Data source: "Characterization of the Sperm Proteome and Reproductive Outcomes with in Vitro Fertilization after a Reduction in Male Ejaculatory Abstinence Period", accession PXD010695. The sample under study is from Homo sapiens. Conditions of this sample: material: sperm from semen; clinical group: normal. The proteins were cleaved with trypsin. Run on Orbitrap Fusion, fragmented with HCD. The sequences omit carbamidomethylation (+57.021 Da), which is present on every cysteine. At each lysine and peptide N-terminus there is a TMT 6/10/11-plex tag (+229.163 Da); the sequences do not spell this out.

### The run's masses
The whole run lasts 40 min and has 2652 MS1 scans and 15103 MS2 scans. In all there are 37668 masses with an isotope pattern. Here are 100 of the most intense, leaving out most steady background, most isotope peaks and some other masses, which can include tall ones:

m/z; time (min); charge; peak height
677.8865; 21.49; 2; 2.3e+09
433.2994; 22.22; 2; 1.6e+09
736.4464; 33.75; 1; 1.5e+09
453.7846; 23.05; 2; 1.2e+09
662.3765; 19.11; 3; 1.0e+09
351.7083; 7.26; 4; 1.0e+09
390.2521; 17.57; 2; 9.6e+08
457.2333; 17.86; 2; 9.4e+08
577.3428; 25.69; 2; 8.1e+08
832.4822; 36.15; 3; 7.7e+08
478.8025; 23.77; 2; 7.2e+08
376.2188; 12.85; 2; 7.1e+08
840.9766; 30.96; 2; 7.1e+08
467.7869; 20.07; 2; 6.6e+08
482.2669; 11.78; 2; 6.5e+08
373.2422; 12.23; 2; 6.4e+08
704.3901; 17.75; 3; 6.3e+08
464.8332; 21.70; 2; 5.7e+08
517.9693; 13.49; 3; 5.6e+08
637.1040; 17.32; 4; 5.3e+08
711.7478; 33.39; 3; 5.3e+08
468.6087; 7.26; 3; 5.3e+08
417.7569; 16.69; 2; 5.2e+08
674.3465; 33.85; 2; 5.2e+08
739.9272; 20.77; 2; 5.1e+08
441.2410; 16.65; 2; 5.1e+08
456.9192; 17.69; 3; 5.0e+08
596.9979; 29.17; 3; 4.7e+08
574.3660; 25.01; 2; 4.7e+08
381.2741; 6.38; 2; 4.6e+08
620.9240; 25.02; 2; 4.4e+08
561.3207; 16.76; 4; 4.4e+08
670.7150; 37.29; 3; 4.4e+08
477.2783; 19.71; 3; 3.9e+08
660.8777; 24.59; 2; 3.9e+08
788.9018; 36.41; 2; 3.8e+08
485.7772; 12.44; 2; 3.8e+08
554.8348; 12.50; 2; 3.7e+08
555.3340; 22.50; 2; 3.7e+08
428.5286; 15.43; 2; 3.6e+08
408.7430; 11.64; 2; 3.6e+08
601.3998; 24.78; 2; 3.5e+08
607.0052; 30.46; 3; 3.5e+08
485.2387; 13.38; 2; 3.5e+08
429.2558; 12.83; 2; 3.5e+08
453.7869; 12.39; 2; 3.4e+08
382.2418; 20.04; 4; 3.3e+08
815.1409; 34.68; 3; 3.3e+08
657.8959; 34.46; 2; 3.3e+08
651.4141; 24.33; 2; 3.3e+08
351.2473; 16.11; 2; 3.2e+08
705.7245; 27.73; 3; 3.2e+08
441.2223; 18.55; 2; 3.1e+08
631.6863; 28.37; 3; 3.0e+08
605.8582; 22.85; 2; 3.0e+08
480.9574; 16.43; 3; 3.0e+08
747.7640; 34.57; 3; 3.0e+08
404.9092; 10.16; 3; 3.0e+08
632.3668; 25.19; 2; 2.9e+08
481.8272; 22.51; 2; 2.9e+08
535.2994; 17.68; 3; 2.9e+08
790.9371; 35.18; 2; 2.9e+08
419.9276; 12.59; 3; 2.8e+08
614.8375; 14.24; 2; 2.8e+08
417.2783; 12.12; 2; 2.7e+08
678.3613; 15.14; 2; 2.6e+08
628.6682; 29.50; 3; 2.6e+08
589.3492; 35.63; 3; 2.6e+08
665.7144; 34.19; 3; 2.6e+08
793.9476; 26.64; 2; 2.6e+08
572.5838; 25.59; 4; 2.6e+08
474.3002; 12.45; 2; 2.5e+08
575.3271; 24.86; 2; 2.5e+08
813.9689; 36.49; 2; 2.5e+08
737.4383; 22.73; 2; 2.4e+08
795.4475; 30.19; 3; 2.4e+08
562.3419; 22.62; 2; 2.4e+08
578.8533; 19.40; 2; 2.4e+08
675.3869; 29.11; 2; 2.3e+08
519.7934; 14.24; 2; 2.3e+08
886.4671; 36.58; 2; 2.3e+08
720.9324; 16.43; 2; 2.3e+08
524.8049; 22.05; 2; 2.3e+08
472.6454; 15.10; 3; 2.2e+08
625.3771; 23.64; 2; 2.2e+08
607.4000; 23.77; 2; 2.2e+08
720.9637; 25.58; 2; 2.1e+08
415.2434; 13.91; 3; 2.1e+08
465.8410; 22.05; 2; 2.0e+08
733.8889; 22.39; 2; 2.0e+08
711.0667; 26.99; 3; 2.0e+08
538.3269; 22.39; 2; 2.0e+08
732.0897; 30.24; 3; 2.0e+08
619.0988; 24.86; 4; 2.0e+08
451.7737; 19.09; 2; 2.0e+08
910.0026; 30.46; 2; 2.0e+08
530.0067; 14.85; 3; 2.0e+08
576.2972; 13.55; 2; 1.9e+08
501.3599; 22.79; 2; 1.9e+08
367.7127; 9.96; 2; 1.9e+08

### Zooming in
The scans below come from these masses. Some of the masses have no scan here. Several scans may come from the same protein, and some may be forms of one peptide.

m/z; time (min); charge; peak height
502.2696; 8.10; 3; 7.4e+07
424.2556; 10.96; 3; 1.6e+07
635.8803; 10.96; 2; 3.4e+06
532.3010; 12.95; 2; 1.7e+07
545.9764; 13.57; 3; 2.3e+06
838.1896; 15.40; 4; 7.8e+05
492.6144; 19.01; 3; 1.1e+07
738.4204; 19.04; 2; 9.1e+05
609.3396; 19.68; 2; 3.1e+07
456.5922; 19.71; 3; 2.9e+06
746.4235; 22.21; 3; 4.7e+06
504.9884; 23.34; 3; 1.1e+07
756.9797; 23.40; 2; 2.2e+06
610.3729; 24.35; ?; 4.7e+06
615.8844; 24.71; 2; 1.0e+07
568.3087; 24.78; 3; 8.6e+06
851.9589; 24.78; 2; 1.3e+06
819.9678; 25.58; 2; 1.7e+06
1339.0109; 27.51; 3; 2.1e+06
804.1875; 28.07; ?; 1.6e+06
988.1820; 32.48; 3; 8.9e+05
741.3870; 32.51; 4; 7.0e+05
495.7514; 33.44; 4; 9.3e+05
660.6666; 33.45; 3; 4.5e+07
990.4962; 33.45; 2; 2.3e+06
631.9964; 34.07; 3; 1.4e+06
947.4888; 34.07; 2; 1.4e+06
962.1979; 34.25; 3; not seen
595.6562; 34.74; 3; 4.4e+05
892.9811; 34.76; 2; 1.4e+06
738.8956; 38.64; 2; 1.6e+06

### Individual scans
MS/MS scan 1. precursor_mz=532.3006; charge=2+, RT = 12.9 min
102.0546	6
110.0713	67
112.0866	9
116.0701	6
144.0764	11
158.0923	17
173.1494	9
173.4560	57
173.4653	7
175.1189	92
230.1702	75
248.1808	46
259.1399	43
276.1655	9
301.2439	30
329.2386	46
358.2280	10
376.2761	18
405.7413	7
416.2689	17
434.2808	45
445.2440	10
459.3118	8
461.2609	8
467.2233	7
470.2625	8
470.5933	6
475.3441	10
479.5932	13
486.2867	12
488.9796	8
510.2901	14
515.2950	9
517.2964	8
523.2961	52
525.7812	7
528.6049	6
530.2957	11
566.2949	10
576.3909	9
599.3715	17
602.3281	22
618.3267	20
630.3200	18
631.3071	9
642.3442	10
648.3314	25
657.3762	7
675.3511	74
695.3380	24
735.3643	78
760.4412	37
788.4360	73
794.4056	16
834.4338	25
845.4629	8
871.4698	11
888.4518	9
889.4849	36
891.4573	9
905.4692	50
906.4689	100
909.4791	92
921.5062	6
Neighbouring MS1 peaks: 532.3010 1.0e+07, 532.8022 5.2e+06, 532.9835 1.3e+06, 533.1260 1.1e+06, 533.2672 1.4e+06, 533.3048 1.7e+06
Rank 1: VSN(+0.98)SGITR
Confidence in the match: 80%
Alternative assignments: something else (prob. 20%)
Ion assignments:
112.0866 imm R-NH3
158.0923 y1-NH3
175.1189 y1
230.1702 whole tag
259.1399 y2-NH3
276.1655 y2
301.2439 a1
329.2386 b1
416.2689 b2
515.2950 y5-H2O
523.2961 prec-H2O(2+)
618.3267 b4
630.3200 y6-H2O
631.3071 y6-NH3
648.3314 y6
675.3511 b5
735.3643 y7
760.4412 a6
788.4360 b6
871.4698 b7-H2O
889.4849 b7

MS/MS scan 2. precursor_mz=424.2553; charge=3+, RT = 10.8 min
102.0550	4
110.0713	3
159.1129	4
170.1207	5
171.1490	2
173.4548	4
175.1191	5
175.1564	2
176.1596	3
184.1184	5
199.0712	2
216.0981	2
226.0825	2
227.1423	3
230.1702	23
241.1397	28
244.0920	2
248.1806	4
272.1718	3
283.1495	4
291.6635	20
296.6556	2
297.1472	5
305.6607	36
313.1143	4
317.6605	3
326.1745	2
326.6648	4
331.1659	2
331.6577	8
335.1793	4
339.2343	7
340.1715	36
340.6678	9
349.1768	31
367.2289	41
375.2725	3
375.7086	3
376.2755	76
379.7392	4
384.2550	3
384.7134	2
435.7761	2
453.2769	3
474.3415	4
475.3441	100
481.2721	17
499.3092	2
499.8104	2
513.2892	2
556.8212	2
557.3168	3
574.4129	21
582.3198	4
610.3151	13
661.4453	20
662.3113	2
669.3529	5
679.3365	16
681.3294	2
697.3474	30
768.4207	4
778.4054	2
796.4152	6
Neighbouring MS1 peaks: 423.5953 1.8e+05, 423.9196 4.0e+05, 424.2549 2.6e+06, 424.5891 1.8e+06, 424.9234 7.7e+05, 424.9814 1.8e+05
Rank 1: HNESVVK
Confidence in the match: 99%
Ion assignments:
102.0550 imm E
110.0713 imm H
184.1184 b1(2+)
216.0981 internal-NE-CO
226.0825 internal-NE-H2O
230.1702 whole tag
241.1397 b2(2+)
244.0920 internal-NE
296.6556 b3-H2O(2+)
297.1472 b3-NH3(2+)
305.6607 b3(2+)
339.2343 a1
340.1715 b4-H2O(2+)
340.6678 b4-NH3(2+)
349.1768 b4(2+)
367.2289 b1
376.2755 y1
453.2769 a2
475.3441 y2
481.2721 b2
574.4129 y3
582.3198 a3
610.3151 b3
661.4453 y4
669.3529 a4
679.3365 b4-H2O
697.3474 b4
768.4207 a5
778.4054 b5-H2O
796.4152 b5

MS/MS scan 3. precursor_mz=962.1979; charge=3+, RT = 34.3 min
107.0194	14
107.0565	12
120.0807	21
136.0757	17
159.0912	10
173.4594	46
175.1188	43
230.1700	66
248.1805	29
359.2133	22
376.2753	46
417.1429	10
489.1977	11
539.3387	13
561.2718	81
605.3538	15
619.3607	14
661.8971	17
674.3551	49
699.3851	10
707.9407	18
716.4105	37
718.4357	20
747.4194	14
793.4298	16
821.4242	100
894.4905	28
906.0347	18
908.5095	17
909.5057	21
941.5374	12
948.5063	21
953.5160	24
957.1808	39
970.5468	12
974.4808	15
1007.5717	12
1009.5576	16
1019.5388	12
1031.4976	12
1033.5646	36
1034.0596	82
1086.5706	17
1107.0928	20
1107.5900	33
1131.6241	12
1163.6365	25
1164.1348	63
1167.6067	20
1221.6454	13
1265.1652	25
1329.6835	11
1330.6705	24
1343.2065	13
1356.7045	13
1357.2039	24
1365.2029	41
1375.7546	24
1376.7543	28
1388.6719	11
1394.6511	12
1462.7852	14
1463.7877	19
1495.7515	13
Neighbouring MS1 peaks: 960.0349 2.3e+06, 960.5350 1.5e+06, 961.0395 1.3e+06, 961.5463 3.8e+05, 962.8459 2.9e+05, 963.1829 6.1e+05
Rank 1: unknown

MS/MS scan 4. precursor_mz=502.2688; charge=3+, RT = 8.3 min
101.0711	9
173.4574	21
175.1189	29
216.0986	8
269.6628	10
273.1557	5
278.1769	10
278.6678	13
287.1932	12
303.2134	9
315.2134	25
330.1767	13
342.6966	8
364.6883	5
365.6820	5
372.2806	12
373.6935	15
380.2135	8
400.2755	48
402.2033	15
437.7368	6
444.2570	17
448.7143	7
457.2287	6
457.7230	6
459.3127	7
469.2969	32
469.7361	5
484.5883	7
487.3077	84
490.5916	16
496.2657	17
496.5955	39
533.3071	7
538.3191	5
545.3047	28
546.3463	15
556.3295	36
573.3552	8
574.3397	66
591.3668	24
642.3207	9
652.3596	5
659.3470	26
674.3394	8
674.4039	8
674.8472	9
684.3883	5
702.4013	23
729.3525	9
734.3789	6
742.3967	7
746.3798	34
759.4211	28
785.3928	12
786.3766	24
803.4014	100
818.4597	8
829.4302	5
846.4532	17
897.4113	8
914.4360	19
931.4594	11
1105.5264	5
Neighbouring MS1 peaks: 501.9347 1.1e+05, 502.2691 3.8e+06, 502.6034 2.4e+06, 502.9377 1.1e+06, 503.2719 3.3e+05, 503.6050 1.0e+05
Rank 1: not identified

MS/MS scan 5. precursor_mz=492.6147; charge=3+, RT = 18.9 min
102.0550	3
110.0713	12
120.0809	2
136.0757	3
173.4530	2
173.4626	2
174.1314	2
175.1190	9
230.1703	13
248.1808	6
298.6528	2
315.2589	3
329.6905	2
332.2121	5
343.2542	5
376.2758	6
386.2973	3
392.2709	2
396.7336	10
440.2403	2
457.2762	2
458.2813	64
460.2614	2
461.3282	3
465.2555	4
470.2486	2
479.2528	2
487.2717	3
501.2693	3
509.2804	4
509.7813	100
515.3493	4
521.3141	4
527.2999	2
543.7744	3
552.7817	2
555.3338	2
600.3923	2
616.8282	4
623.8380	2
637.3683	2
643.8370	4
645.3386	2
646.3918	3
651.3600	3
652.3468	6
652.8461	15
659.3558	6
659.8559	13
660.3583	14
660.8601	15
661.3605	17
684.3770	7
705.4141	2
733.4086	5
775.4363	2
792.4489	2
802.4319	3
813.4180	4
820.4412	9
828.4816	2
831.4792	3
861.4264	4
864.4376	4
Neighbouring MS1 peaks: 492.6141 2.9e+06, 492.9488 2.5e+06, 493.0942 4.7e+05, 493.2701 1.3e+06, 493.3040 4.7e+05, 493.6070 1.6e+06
Rank 1: LDPEEMKR
Confidence in the match: 99%
Ion assignments:
102.0550 imm E
175.1190 y1
230.1703 whole tag
315.2589 a1
332.2121 y3(2+)
343.2542 b1
396.7336 y4(2+)
458.2813 b2
501.2693 y6-NH3(2+)
509.7813 y6(2+)
515.3493 y2-NH3
555.3338 b3
646.3918 y3-NH3
651.3600 b7(2+)
684.3770 b4
775.4363 y4-NH3
813.4180 b5

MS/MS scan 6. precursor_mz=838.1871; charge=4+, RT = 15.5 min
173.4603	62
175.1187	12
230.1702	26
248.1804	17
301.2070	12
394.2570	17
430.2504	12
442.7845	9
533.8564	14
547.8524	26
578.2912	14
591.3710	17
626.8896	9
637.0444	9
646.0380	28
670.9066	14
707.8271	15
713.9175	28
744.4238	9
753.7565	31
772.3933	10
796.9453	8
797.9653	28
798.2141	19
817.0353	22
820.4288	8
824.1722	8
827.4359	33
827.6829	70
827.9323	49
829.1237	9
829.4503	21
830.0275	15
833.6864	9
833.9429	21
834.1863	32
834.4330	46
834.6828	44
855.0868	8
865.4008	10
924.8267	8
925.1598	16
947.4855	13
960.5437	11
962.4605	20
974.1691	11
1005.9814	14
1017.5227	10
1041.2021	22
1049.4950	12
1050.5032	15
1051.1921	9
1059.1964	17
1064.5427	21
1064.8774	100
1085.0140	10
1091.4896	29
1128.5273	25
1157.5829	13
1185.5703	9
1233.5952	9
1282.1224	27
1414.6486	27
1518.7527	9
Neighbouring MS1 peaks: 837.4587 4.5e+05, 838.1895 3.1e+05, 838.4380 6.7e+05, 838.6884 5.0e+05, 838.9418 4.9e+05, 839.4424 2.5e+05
Rank 1: AEKPPLSASSPQQRPPEPETGESAGTSR
Confidence in the match: 99%
Ion assignments:
175.1187 y1
230.1702 whole tag
301.2070 b1
394.2570 b3(2+)
430.2504 b2
442.7845 b4(2+)
547.8524 b6(2+)
578.2912 y6
591.3710 b7(2+)
626.8896 b8(2+)
646.0380 b14(3+)
707.8271 y14(2+)
713.9175 b10(2+)
753.7565 b17(3+)
829.1237 b19(3+)
833.6864 prec-H2O(4+)
833.9429 prec-NH3(4+)
834.1863 prec-NH3(4+)+i
834.4330 prec-NH3(4+)+2i
834.6828 prec-NH3(4+)+3i
855.0868 y25(3+)
865.4008 y9
924.8267 b22(3+)
925.1598 b22(3+)+i
962.4605 y18(2+)
974.1691 y26(3+)
1005.9814 y19(2+)
1049.4950 y20(2+)
1085.0140 y21(2+)
1091.4896 y11
1128.5273 y22(2+)
1233.5952 y24(2+)
1282.1224 y25(2+)
1414.6486 y14

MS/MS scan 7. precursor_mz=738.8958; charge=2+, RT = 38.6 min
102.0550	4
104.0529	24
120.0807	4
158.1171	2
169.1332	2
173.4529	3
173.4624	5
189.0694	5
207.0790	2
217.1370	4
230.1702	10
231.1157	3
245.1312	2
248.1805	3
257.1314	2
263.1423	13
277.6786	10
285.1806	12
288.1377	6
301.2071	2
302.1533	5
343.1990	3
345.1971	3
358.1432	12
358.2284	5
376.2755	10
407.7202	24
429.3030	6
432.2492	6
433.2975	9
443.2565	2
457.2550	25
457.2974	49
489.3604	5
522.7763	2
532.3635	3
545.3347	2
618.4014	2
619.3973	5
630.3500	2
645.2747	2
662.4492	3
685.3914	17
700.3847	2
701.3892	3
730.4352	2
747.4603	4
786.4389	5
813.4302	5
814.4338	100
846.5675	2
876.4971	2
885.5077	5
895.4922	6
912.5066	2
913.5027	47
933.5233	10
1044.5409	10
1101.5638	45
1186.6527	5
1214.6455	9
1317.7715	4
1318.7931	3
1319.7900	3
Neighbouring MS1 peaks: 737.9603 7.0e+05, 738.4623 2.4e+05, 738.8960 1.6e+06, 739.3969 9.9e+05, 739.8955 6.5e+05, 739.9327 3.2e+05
Rank 1: AGVPMEVMGLML
Confidence in the match: 99%
Ion assignments:
102.0550 imm E
104.0529 imm M
189.0694 internal-MG
230.1702 whole tag
231.1157 internal-VM
245.1312 y2-H2O
263.1423 y2
288.1377 internal-VMG
301.2071 b1
302.1533 internal-MGL
358.1432 internal-PME
358.2284 b2
429.3030 a3
457.2974 b3
645.2747 internal-PMEVMG
685.3914 b5
786.4389 a6
814.4338 b6
885.5077 a7
895.4922 b7-H2O
913.5027 b7
1044.5409 b8
1101.5638 b9
1186.6527 a10
1214.6455 b10

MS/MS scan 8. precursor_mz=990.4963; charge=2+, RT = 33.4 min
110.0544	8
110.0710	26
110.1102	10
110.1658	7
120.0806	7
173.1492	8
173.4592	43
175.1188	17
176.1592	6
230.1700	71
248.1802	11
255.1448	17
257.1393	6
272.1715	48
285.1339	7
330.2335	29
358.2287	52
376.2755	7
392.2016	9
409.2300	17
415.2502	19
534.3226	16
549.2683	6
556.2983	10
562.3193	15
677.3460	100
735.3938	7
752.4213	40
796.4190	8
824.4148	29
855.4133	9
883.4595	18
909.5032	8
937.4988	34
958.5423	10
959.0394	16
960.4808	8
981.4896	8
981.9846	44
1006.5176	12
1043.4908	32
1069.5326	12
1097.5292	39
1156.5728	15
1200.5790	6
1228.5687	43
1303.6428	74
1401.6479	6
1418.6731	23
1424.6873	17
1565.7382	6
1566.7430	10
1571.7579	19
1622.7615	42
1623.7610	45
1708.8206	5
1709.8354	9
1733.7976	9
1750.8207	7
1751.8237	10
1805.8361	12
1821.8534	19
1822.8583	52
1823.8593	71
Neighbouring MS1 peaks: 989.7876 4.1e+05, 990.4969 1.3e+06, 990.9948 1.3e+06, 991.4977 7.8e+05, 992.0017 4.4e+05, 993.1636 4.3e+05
Rank 1: QGFDFLCMPVFHPR
Confidence in the match: 99%
Ion assignments:
110.0710 imm H
120.0806 imm F
175.1188 y1
230.1700 whole tag
255.1448 y2-NH3
257.1393 internal-FH-CO
272.1715 y2
285.1339 internal-FH
330.2335 a1
358.2287 b1
392.2016 y3-NH3
409.2300 y3
415.2502 b2
534.3226 a3
556.2983 y4
562.3193 b3
677.3460 b4
735.3938 y6-NH3
752.4213 y6
796.4190 a5
824.4148 b5
883.4595 y7
909.5032 a6
937.4988 b6
981.4896 prec-H2O(2+)
981.9846 prec-NH3(2+)
1043.4908 y8
1069.5326 a7
1097.5292 b7
1156.5728 y9
1200.5790 a8
1228.5687 b8
1303.6428 y10
1401.6479 y11-NH3
1418.6731 y11
1424.6873 b10
1565.7382 y12
1566.7430 y12+i
1571.7579 b11
1622.7615 y13
1623.7610 y13+i
1708.8206 b12
1709.8354 b12+i

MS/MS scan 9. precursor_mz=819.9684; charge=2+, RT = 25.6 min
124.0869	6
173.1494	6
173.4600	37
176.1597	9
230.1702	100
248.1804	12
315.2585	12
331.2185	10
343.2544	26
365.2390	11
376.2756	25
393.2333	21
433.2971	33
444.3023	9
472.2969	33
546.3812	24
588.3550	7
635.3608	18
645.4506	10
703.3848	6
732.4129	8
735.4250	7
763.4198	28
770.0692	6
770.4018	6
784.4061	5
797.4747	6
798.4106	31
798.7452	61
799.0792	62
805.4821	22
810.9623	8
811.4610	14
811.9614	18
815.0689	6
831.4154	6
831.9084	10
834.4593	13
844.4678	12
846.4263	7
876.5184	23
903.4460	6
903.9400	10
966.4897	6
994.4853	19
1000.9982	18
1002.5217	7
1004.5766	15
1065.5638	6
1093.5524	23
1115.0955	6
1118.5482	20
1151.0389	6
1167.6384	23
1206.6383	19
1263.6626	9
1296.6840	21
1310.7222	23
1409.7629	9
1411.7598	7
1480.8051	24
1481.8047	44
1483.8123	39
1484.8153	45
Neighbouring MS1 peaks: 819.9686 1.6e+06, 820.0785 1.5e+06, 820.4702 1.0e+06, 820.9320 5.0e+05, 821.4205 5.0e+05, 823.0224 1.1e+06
Rank 1: LEYQACVLGK
Confidence in the match: 99%
Ion assignments:
230.1702 whole tag
315.2585 a1
343.2544 b1
376.2756 y1
433.2971 y2
444.3023 a2
472.2969 b2
546.3812 y3
635.3608 b3
645.4506 y4
735.4250 a4
763.4198 b4
805.4821 y5
810.9623 prec-H2O(2+)
811.4610 prec-NH3(2+)
811.9614 prec-NH3(2+)+i
834.4593 b5
876.5184 y6
966.4897 a6
994.4853 b6
1004.5766 y7
1065.5638 a7
1093.5524 b7
1167.6384 y8
1206.6383 b8
1263.6626 b9
1296.6840 y9

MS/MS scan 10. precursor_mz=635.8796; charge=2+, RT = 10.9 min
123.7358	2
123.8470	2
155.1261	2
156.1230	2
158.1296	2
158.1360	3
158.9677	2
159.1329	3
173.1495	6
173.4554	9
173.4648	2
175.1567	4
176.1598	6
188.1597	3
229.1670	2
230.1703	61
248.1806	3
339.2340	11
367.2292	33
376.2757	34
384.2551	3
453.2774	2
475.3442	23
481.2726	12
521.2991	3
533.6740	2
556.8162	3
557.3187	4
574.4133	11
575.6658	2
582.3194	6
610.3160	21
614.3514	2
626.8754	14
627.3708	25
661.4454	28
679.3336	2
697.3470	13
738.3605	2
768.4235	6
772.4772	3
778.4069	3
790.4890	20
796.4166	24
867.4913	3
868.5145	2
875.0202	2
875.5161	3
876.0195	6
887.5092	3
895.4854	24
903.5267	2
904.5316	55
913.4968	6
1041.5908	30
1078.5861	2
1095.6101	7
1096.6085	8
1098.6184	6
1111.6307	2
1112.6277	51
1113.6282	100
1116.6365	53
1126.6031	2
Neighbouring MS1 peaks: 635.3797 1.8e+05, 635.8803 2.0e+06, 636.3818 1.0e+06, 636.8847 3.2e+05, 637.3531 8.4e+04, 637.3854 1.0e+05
The same neutral mass as scan 2, in a different charge state and at about the same time. The peaks in common include that scan's b2, b3, b4, b5, y1, y2, y3 and y4.
Rank 1: HNESVVK
Confidence in the match: 99%
Ion assignments:
230.1703 whole tag
339.2340 a1
367.2292 b1
376.2757 y1
453.2774 a2
475.3442 y2
481.2726 b2
574.4133 y3
582.3194 a3
610.3160 b3
626.8754 prec-H2O(2+)
627.3708 prec-NH3(2+)
661.4454 y4
679.3336 b4-H2O
697.3470 b4
768.4235 a5
772.4772 y5-H2O
778.4069 b5-H2O
790.4890 y5
796.4166 b5
867.4913 a6
887.5092 y6-NH3
895.4854 b6
904.5316 y6

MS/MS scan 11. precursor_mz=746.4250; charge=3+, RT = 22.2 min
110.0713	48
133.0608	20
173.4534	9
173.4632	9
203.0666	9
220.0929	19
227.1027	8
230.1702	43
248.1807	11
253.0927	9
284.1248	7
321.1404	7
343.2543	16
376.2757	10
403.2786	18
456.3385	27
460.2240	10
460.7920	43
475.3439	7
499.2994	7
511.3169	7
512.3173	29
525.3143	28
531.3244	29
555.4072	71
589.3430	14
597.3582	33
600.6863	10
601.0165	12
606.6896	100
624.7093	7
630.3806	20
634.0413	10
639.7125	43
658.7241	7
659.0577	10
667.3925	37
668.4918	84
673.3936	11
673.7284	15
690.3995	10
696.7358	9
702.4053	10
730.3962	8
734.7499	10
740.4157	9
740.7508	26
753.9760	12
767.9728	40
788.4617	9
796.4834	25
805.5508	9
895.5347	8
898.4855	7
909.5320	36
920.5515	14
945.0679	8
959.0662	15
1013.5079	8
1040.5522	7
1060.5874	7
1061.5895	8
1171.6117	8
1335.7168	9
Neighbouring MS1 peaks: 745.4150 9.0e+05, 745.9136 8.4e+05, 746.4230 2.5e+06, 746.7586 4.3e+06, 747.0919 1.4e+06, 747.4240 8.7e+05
Rank 1: ILVIHDEQKGPEVTSN
Confidence in the match: 99%
Ion assignments:
110.0713 imm H
133.0608 y1
203.0666 y2-NH3
220.0929 y2
227.1027 internal-PE
230.1702 whole tag
253.0927 internal-HD
284.1248 internal-GPE
321.1404 y3
343.2543 b1
403.2786 b5(2+)
456.3385 b2
460.7920 b6(2+)
525.3143 b7(2+)
555.4072 b3
589.3430 b8(2+)
668.4918 b4
730.3962 internal-DEQK
740.4157 prec-H2O(3+)
740.7508 prec-NH3(3+)
767.9728 b9(2+)
796.4834 b10(2+)
805.5508 b5
909.5320 b12(2+)
959.0662 b13(2+)
1060.5874 y8
1061.5895 y8+i
1171.6117 y9-NH3

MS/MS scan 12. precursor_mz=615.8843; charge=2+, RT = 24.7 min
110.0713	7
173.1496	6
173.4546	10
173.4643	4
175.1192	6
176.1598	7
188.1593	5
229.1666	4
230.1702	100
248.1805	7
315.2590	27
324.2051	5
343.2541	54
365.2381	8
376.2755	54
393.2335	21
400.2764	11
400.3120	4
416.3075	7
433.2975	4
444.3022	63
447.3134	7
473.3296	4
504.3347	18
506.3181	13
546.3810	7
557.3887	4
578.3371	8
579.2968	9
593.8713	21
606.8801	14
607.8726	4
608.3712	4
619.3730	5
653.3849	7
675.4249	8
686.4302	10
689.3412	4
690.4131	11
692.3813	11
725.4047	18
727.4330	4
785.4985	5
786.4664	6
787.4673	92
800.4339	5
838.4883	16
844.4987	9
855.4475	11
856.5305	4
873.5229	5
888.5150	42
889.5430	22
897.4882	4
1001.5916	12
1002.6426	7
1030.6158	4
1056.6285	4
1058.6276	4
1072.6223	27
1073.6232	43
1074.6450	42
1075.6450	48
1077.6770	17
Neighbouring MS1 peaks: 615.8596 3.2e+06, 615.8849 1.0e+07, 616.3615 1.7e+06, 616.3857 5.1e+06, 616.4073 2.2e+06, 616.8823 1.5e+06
Rank 1: no confident match

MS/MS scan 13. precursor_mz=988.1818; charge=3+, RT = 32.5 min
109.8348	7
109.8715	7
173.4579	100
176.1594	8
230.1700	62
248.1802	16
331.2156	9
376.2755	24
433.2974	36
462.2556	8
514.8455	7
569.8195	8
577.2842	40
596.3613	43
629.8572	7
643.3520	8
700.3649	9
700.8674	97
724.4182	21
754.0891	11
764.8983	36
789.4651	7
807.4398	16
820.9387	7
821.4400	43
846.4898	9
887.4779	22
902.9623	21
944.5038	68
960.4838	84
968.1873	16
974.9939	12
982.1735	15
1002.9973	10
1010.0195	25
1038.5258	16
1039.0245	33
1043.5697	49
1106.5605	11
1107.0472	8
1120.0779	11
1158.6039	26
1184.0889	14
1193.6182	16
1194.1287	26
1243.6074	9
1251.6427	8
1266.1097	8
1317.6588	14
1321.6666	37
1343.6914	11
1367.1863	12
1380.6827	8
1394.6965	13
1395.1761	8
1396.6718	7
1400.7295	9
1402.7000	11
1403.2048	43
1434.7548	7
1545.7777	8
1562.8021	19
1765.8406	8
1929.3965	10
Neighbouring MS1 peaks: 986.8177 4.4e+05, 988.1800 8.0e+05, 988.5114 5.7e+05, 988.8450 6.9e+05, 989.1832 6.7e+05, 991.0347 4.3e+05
Rank 1: TMDFGKFDQIYDVGYQYGK
Confidence in the match: 99%
Ion assignments:
230.1700 whole tag
331.2156 b1
376.2755 y1
433.2974 y2
462.2556 b2
569.8195 b6(2+)
577.2842 b3
596.3613 y3
643.3520 b7(2+)
700.8674 b8(2+)
724.4182 y4
764.8983 b9(2+)
821.4400 b10(2+)
887.4779 y5
902.9623 b11(2+)
944.5038 y6
960.4838 b12(2+)
982.1735 prec-H2O(3+)
1010.0195 b13(2+)
1038.5258 b14(2+)
1039.0245 b14(2+)+i
1043.5697 y7
1158.6039 y8
1184.0889 b16(2+)
1193.6182 y16(2+)
1194.1287 y16(2+)+i
1321.6666 y9
1400.7295 b8
1434.7548 y10
1545.7777 y11-NH3
1562.8021 y11

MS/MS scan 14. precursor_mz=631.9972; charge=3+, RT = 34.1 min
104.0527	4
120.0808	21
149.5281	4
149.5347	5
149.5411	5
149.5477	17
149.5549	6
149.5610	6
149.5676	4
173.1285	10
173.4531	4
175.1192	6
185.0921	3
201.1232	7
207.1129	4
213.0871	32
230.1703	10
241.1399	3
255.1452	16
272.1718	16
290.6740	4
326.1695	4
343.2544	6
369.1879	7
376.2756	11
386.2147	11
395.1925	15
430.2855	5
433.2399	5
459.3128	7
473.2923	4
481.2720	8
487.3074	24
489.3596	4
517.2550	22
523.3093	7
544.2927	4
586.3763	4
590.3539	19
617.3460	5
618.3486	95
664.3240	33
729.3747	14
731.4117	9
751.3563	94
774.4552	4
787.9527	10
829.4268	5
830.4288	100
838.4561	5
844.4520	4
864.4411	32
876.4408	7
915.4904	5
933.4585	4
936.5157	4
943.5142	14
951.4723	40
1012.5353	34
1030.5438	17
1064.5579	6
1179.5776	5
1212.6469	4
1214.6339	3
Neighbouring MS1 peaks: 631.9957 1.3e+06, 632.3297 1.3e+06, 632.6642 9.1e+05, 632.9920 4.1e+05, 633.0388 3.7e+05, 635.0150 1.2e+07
Rank 1: LSGMPDLSLSFMNPR
Confidence in the match: 99%
Ion assignments:
104.0527 imm M
120.0808 imm F
173.1285 internal-LS-CO
175.1192 y1
185.0921 internal-PD-CO
201.1232 internal-LS
213.0871 internal-PD
230.1703 whole tag
255.1452 y2-NH3
272.1718 y2
326.1695 internal-PDL
343.2544 b1
369.1879 y3-NH3
386.2147 y3
430.2855 b2
459.3128 a3
487.3074 b3
517.2550 y4
590.3539 a4
618.3486 b4
664.3240 y5
751.3563 y6
830.4288 b6
864.4411 y7
933.4585 y8-H2O
943.5142 b7
951.4723 y8
1012.5353 b8-H2O
1030.5438 b8
1064.5579 y9
1179.5776 y10
1212.6469 b10-H2O

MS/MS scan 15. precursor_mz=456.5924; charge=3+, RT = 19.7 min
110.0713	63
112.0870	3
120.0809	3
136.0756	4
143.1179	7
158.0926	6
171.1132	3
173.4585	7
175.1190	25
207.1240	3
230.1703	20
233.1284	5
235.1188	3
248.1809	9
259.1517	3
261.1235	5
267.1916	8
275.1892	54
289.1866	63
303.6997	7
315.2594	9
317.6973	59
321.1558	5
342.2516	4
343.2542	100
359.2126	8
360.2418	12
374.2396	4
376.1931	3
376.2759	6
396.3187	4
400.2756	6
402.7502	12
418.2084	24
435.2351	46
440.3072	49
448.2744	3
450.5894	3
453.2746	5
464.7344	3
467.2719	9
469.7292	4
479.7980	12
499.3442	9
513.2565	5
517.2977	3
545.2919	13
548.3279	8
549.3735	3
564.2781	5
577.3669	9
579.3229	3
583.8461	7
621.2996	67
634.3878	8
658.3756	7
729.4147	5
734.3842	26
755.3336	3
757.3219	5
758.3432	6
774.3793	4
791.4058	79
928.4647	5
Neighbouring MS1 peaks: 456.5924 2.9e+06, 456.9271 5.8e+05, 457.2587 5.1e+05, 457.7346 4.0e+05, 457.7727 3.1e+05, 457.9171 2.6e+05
Rank 1: LPHGLGEPYR
Confidence in the match: 99%
Ion assignments:
110.0713 imm H
112.0870 imm R-NH3
136.0756 imm Y
143.1179 internal-GL-CO
158.0926 y1-NH3
171.1132 internal-GL
175.1190 y1
207.1240 internal-PH-CO
230.1703 whole tag
233.1284 internal-PY-CO
235.1188 internal-PH
261.1235 internal-PY
289.1866 b3(2+)
315.2594 a1
317.6973 b4(2+)
321.1558 y2-NH3
343.2542 b1
374.2396 b5(2+)
402.7502 b6(2+)
418.2084 y3-NH3
435.2351 y3
440.3072 b2
450.5894 prec-H2O(3+)
464.7344 y8(2+)
467.2719 b7(2+)
513.2565 y9(2+)
549.3735 a3
564.2781 y4
577.3669 b3
621.2996 y5
634.3878 b4
734.3842 y6
774.3793 y7-NH3
791.4058 y7
928.4647 y8

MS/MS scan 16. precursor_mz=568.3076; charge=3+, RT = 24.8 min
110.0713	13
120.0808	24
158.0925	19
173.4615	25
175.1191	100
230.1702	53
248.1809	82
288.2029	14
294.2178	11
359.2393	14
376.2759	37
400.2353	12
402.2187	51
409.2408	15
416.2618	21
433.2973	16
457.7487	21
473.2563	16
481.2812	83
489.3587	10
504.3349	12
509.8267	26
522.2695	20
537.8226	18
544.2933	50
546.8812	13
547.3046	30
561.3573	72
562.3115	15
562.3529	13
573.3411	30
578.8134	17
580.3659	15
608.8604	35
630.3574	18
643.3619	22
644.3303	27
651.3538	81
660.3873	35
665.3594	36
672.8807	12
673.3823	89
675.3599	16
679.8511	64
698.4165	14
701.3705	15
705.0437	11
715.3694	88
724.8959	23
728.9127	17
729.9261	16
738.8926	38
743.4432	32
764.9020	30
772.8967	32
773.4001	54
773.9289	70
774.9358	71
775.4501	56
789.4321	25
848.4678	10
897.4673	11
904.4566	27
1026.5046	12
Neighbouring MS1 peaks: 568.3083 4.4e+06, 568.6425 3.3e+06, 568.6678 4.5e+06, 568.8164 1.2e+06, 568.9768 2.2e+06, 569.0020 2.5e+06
Rank 1: GDAAVRDELMAAVR
Confidence in the match: 99%
Ion assignments:
158.0925 y1-NH3
175.1191 y1
230.1702 whole tag
400.2353 b6(2+)
402.2187 b2
416.2618 y4
457.7487 b7(2+)
473.2563 b3
522.2695 b8(2+)
544.2933 b4
547.3046 y5
578.8134 b9(2+)
643.3619 b5
644.3303 b10(2+)
651.3538 y12(2+)
660.3873 y6
679.8511 b11(2+)
715.3694 b12(2+)
764.9020 b13(2+)
789.4321 y7
897.4673 b7-NH3
904.4566 y8
1026.5046 b8-NH3

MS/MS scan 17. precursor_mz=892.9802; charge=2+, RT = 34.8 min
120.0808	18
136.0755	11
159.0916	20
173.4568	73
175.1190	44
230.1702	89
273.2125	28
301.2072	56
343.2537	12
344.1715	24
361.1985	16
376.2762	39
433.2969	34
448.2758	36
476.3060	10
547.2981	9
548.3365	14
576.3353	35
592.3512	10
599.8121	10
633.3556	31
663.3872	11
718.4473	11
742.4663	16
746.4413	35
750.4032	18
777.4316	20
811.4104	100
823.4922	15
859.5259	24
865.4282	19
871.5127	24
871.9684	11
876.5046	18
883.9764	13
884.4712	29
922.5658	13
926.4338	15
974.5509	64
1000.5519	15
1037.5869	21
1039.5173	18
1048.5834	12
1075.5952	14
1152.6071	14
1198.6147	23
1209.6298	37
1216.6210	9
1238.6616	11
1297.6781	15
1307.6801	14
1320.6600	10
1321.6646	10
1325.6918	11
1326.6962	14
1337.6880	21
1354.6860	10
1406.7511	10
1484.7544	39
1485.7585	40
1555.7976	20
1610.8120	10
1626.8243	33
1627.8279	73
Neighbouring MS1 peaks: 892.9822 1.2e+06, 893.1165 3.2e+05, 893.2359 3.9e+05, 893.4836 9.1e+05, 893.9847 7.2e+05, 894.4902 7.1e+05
Rank 1: AFQGLLDTYSVWR
Confidence in the match: 99%
Ion assignments:
120.0808 imm F
136.0755 imm Y
159.0916 imm W
175.1190 y1
230.1702 whole tag
273.2125 a1
301.2072 b1
344.1715 y2-NH3
361.1985 y2
448.2758 b2
547.2981 y4
548.3365 a3
576.3353 b3
633.3556 b4
718.4473 a5
746.4413 b5
811.4104 y6
859.5259 b6
883.9764 prec-H2O(2+)
884.4712 prec-NH3(2+)
926.4338 y7
974.5509 b7
1039.5173 y8
1075.5952 b8
1152.6071 y9
1209.6298 y10
1238.6616 b9
1307.6801 b10-H2O
1320.6600 y11-NH3
1321.6646 y11-NH3+i
1325.6918 b10
1326.6962 b10+i
1337.6880 y11
1406.7511 b11-H2O
1484.7544 y12
1485.7585 y12+i

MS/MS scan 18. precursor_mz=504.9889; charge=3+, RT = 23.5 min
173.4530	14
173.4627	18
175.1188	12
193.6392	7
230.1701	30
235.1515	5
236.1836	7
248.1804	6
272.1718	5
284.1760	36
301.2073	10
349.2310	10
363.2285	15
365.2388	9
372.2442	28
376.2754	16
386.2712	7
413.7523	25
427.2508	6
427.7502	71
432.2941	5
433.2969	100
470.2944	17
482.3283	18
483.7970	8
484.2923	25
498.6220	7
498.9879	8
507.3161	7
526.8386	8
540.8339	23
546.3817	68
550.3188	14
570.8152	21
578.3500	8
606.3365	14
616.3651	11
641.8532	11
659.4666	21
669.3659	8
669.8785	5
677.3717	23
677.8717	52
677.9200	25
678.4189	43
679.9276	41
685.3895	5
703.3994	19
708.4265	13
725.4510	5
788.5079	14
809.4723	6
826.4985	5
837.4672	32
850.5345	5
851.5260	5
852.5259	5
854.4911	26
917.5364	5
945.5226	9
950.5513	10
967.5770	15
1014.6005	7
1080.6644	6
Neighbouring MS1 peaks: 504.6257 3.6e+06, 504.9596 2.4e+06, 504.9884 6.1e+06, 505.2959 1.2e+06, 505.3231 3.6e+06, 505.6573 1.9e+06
Rank 1: RIPEEILGK
Confidence in the match: 99%
Ion assignments:
193.6392 b1(2+)
230.1701 whole tag
363.2285 b4(2+)
376.2754 y1
386.2712 b1
427.7502 b5(2+)
433.2969 y2
482.3283 b2-NH3
484.2923 b6(2+)
498.9879 prec-H2O(3+)
540.8339 b7(2+)
546.3817 y3
659.4666 y4
708.4265 b4-NH3
725.4510 b4
788.5079 y5
826.4985 a5
837.4672 b5-NH3
854.4911 b5
950.5513 b6-NH3
967.5770 b6
1014.6005 y7
1080.6644 b7

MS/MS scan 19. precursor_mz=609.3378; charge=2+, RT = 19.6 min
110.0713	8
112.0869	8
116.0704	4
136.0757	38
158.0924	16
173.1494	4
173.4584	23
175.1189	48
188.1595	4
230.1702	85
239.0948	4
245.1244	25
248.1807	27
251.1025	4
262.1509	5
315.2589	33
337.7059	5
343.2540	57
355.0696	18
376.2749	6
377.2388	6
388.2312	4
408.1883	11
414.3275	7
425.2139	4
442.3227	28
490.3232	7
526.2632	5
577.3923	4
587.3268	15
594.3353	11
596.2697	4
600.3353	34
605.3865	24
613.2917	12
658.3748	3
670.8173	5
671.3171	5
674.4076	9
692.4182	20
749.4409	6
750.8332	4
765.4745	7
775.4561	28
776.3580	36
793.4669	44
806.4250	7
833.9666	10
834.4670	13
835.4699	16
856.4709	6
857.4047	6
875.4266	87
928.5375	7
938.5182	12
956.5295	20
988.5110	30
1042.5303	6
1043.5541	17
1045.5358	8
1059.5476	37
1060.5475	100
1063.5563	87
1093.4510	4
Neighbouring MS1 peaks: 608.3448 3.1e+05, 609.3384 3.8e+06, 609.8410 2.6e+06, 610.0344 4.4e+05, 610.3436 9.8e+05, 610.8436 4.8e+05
Rank 1: IVYSTYSR
Confidence in the match: 99%
Ion assignments:
112.0869 imm R-NH3
136.0757 imm Y
158.0924 y1-NH3
175.1189 y1
230.1702 whole tag
245.1244 y2-NH3
251.1025 internal-YS
262.1509 y2
315.2589 a1
343.2540 b1
408.1883 y3-NH3
414.3275 a2
425.2139 y3
442.3227 b2
526.2632 y4
577.3923 a3
596.2697 y5-NH3
600.3353 prec-H2O(2+)
605.3865 b3
613.2917 y5
674.4076 b4-H2O
692.4182 b4
765.4745 a5
775.4561 b5-H2O
776.3580 y6
793.4669 b5
875.4266 y7
928.5375 a6
938.5182 b6-H2O
956.5295 b6
1043.5541 b7

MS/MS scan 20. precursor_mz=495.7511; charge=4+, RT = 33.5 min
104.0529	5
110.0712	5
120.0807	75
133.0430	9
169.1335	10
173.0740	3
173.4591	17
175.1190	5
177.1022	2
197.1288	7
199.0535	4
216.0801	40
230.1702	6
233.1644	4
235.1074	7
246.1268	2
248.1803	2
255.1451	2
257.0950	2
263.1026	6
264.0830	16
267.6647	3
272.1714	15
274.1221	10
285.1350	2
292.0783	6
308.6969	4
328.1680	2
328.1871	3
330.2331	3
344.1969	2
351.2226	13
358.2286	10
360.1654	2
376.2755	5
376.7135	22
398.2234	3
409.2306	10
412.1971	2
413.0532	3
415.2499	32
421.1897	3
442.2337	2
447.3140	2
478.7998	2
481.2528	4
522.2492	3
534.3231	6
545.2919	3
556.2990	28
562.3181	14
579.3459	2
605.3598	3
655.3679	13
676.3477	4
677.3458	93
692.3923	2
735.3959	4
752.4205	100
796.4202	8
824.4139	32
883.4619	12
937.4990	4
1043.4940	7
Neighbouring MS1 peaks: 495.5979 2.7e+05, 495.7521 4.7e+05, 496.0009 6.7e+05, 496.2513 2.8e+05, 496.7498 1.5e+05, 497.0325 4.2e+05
The same neutral mass as scan 8, in a different charge state and at about the same time. The peaks in common include that scan's b6, y1, y2, y3, y4, y6, y7 and y8.
Rank 1: QGFDFLCMPVFHPR
Confidence in the match: 99%
Ion assignments:
104.0529 imm M
110.0712 imm H
120.0807 imm F
133.0430 imm C(cam)
169.1335 internal-PV-CO
175.1190 y1
197.1288 internal-PV
230.1702 whole tag
235.1074 internal-FD-CO
246.1268 internal-LC-CO
255.1451 y2-NH3
263.1026 internal-FD
264.0830 internal-CM-CO
272.1714 y2
274.1221 internal-LC
285.1350 internal-FH
292.0783 internal-CM
328.1680 internal-MPV
328.1871 y5(2+)
330.2331 a1
344.1969 internal-PVF
358.2286 b1
376.7135 y6(2+)
398.2234 b2-NH3
409.2306 y3
415.2499 b2
421.1897 internal-FLC
442.2337 y7(2+)
481.2528 internal-PVFH
522.2492 y8(2+)
534.3231 a3
545.2919 b3-NH3
556.2990 y4
562.3181 b3
655.3679 y5
677.3458 b4
735.3959 y6-NH3
752.4205 y6
796.4202 a5
824.4139 b5
883.4619 y7
937.4990 b6
1043.4940 y8

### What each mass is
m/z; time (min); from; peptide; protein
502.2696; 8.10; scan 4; unknown; -
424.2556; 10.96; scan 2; HNESVVK; PSMD14
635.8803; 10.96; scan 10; HNESVVK; PSMD14
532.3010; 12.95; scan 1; VSN(+0.98)SGITR (uncertain); CCT4, if the peptide is right
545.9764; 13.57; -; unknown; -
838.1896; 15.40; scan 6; AEKPPLSASSPQQRPPEPETGESAGTSR; TSC22D4
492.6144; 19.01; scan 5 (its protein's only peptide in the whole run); LDPEEMKR; TOMM5 (rests on one peptide)
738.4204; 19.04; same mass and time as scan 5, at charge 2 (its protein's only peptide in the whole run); LDPEEMKR; TOMM5 (rests on one peptide)
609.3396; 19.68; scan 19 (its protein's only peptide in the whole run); IVYSTYSR; DPY19L2 (rests on one peptide)
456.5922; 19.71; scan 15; LPHGLGEPYR; TSC22D4
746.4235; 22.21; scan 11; ILVIHDEQKGPEVTSN; ADAMTS1
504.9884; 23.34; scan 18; RIPEEILGK; MAP2K2
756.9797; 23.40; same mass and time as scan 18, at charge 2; RIPEEILGK; MAP2K2
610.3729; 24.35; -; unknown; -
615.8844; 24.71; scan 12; unknown; -
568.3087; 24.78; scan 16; GDAAVRDELMAAVR; PSMD6
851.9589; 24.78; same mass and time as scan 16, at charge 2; GDAAVRDELMAAVR; PSMD6
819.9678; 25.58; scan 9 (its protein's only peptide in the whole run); LEYQACVLGK; SPOCK3 (rests on one peptide)
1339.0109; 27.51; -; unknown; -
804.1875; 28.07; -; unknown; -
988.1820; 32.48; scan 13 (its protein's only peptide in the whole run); TMDFGKFDQIYDVGYQYGK; PNPLA6 (rests on one peptide)
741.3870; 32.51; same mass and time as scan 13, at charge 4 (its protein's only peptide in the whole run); TMDFGKFDQIYDVGYQYGK; PNPLA6 (rests on one peptide)
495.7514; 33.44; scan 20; QGFDFLCMPVFHPR; PRMT5
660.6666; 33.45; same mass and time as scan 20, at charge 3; QGFDFLCMPVFHPR; PRMT5
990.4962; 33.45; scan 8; QGFDFLCMPVFHPR; PRMT5
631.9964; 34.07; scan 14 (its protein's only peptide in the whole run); LSGMPDLSLSFMNPR; AP3M1 (rests on one peptide)
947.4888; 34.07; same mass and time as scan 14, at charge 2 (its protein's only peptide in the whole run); LSGMPDLSLSFMNPR; AP3M1 (rests on one peptide)
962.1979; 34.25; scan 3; unknown; -
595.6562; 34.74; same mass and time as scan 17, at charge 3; AFQGLLDTYSVWR; NAPRT
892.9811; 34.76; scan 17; AFQGLLDTYSVWR; NAPRT
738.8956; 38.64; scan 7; AGVPMEVMGLML; PSMD14

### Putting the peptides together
- Scans 2, 7 and 10: 2 peptides of 26S proteasome non-ATPase regulatory subunit 14 (PSMD14, O00487). These scans cover residues 47-58 and 240-246 of its 310 residues.
- Scans 6 and 15: 2 peptides of TSC22 domain family protein 4 (TSC22D4, Q9Y3Q8). These scans cover residues 77-86 and 181-208 of its 395 residues.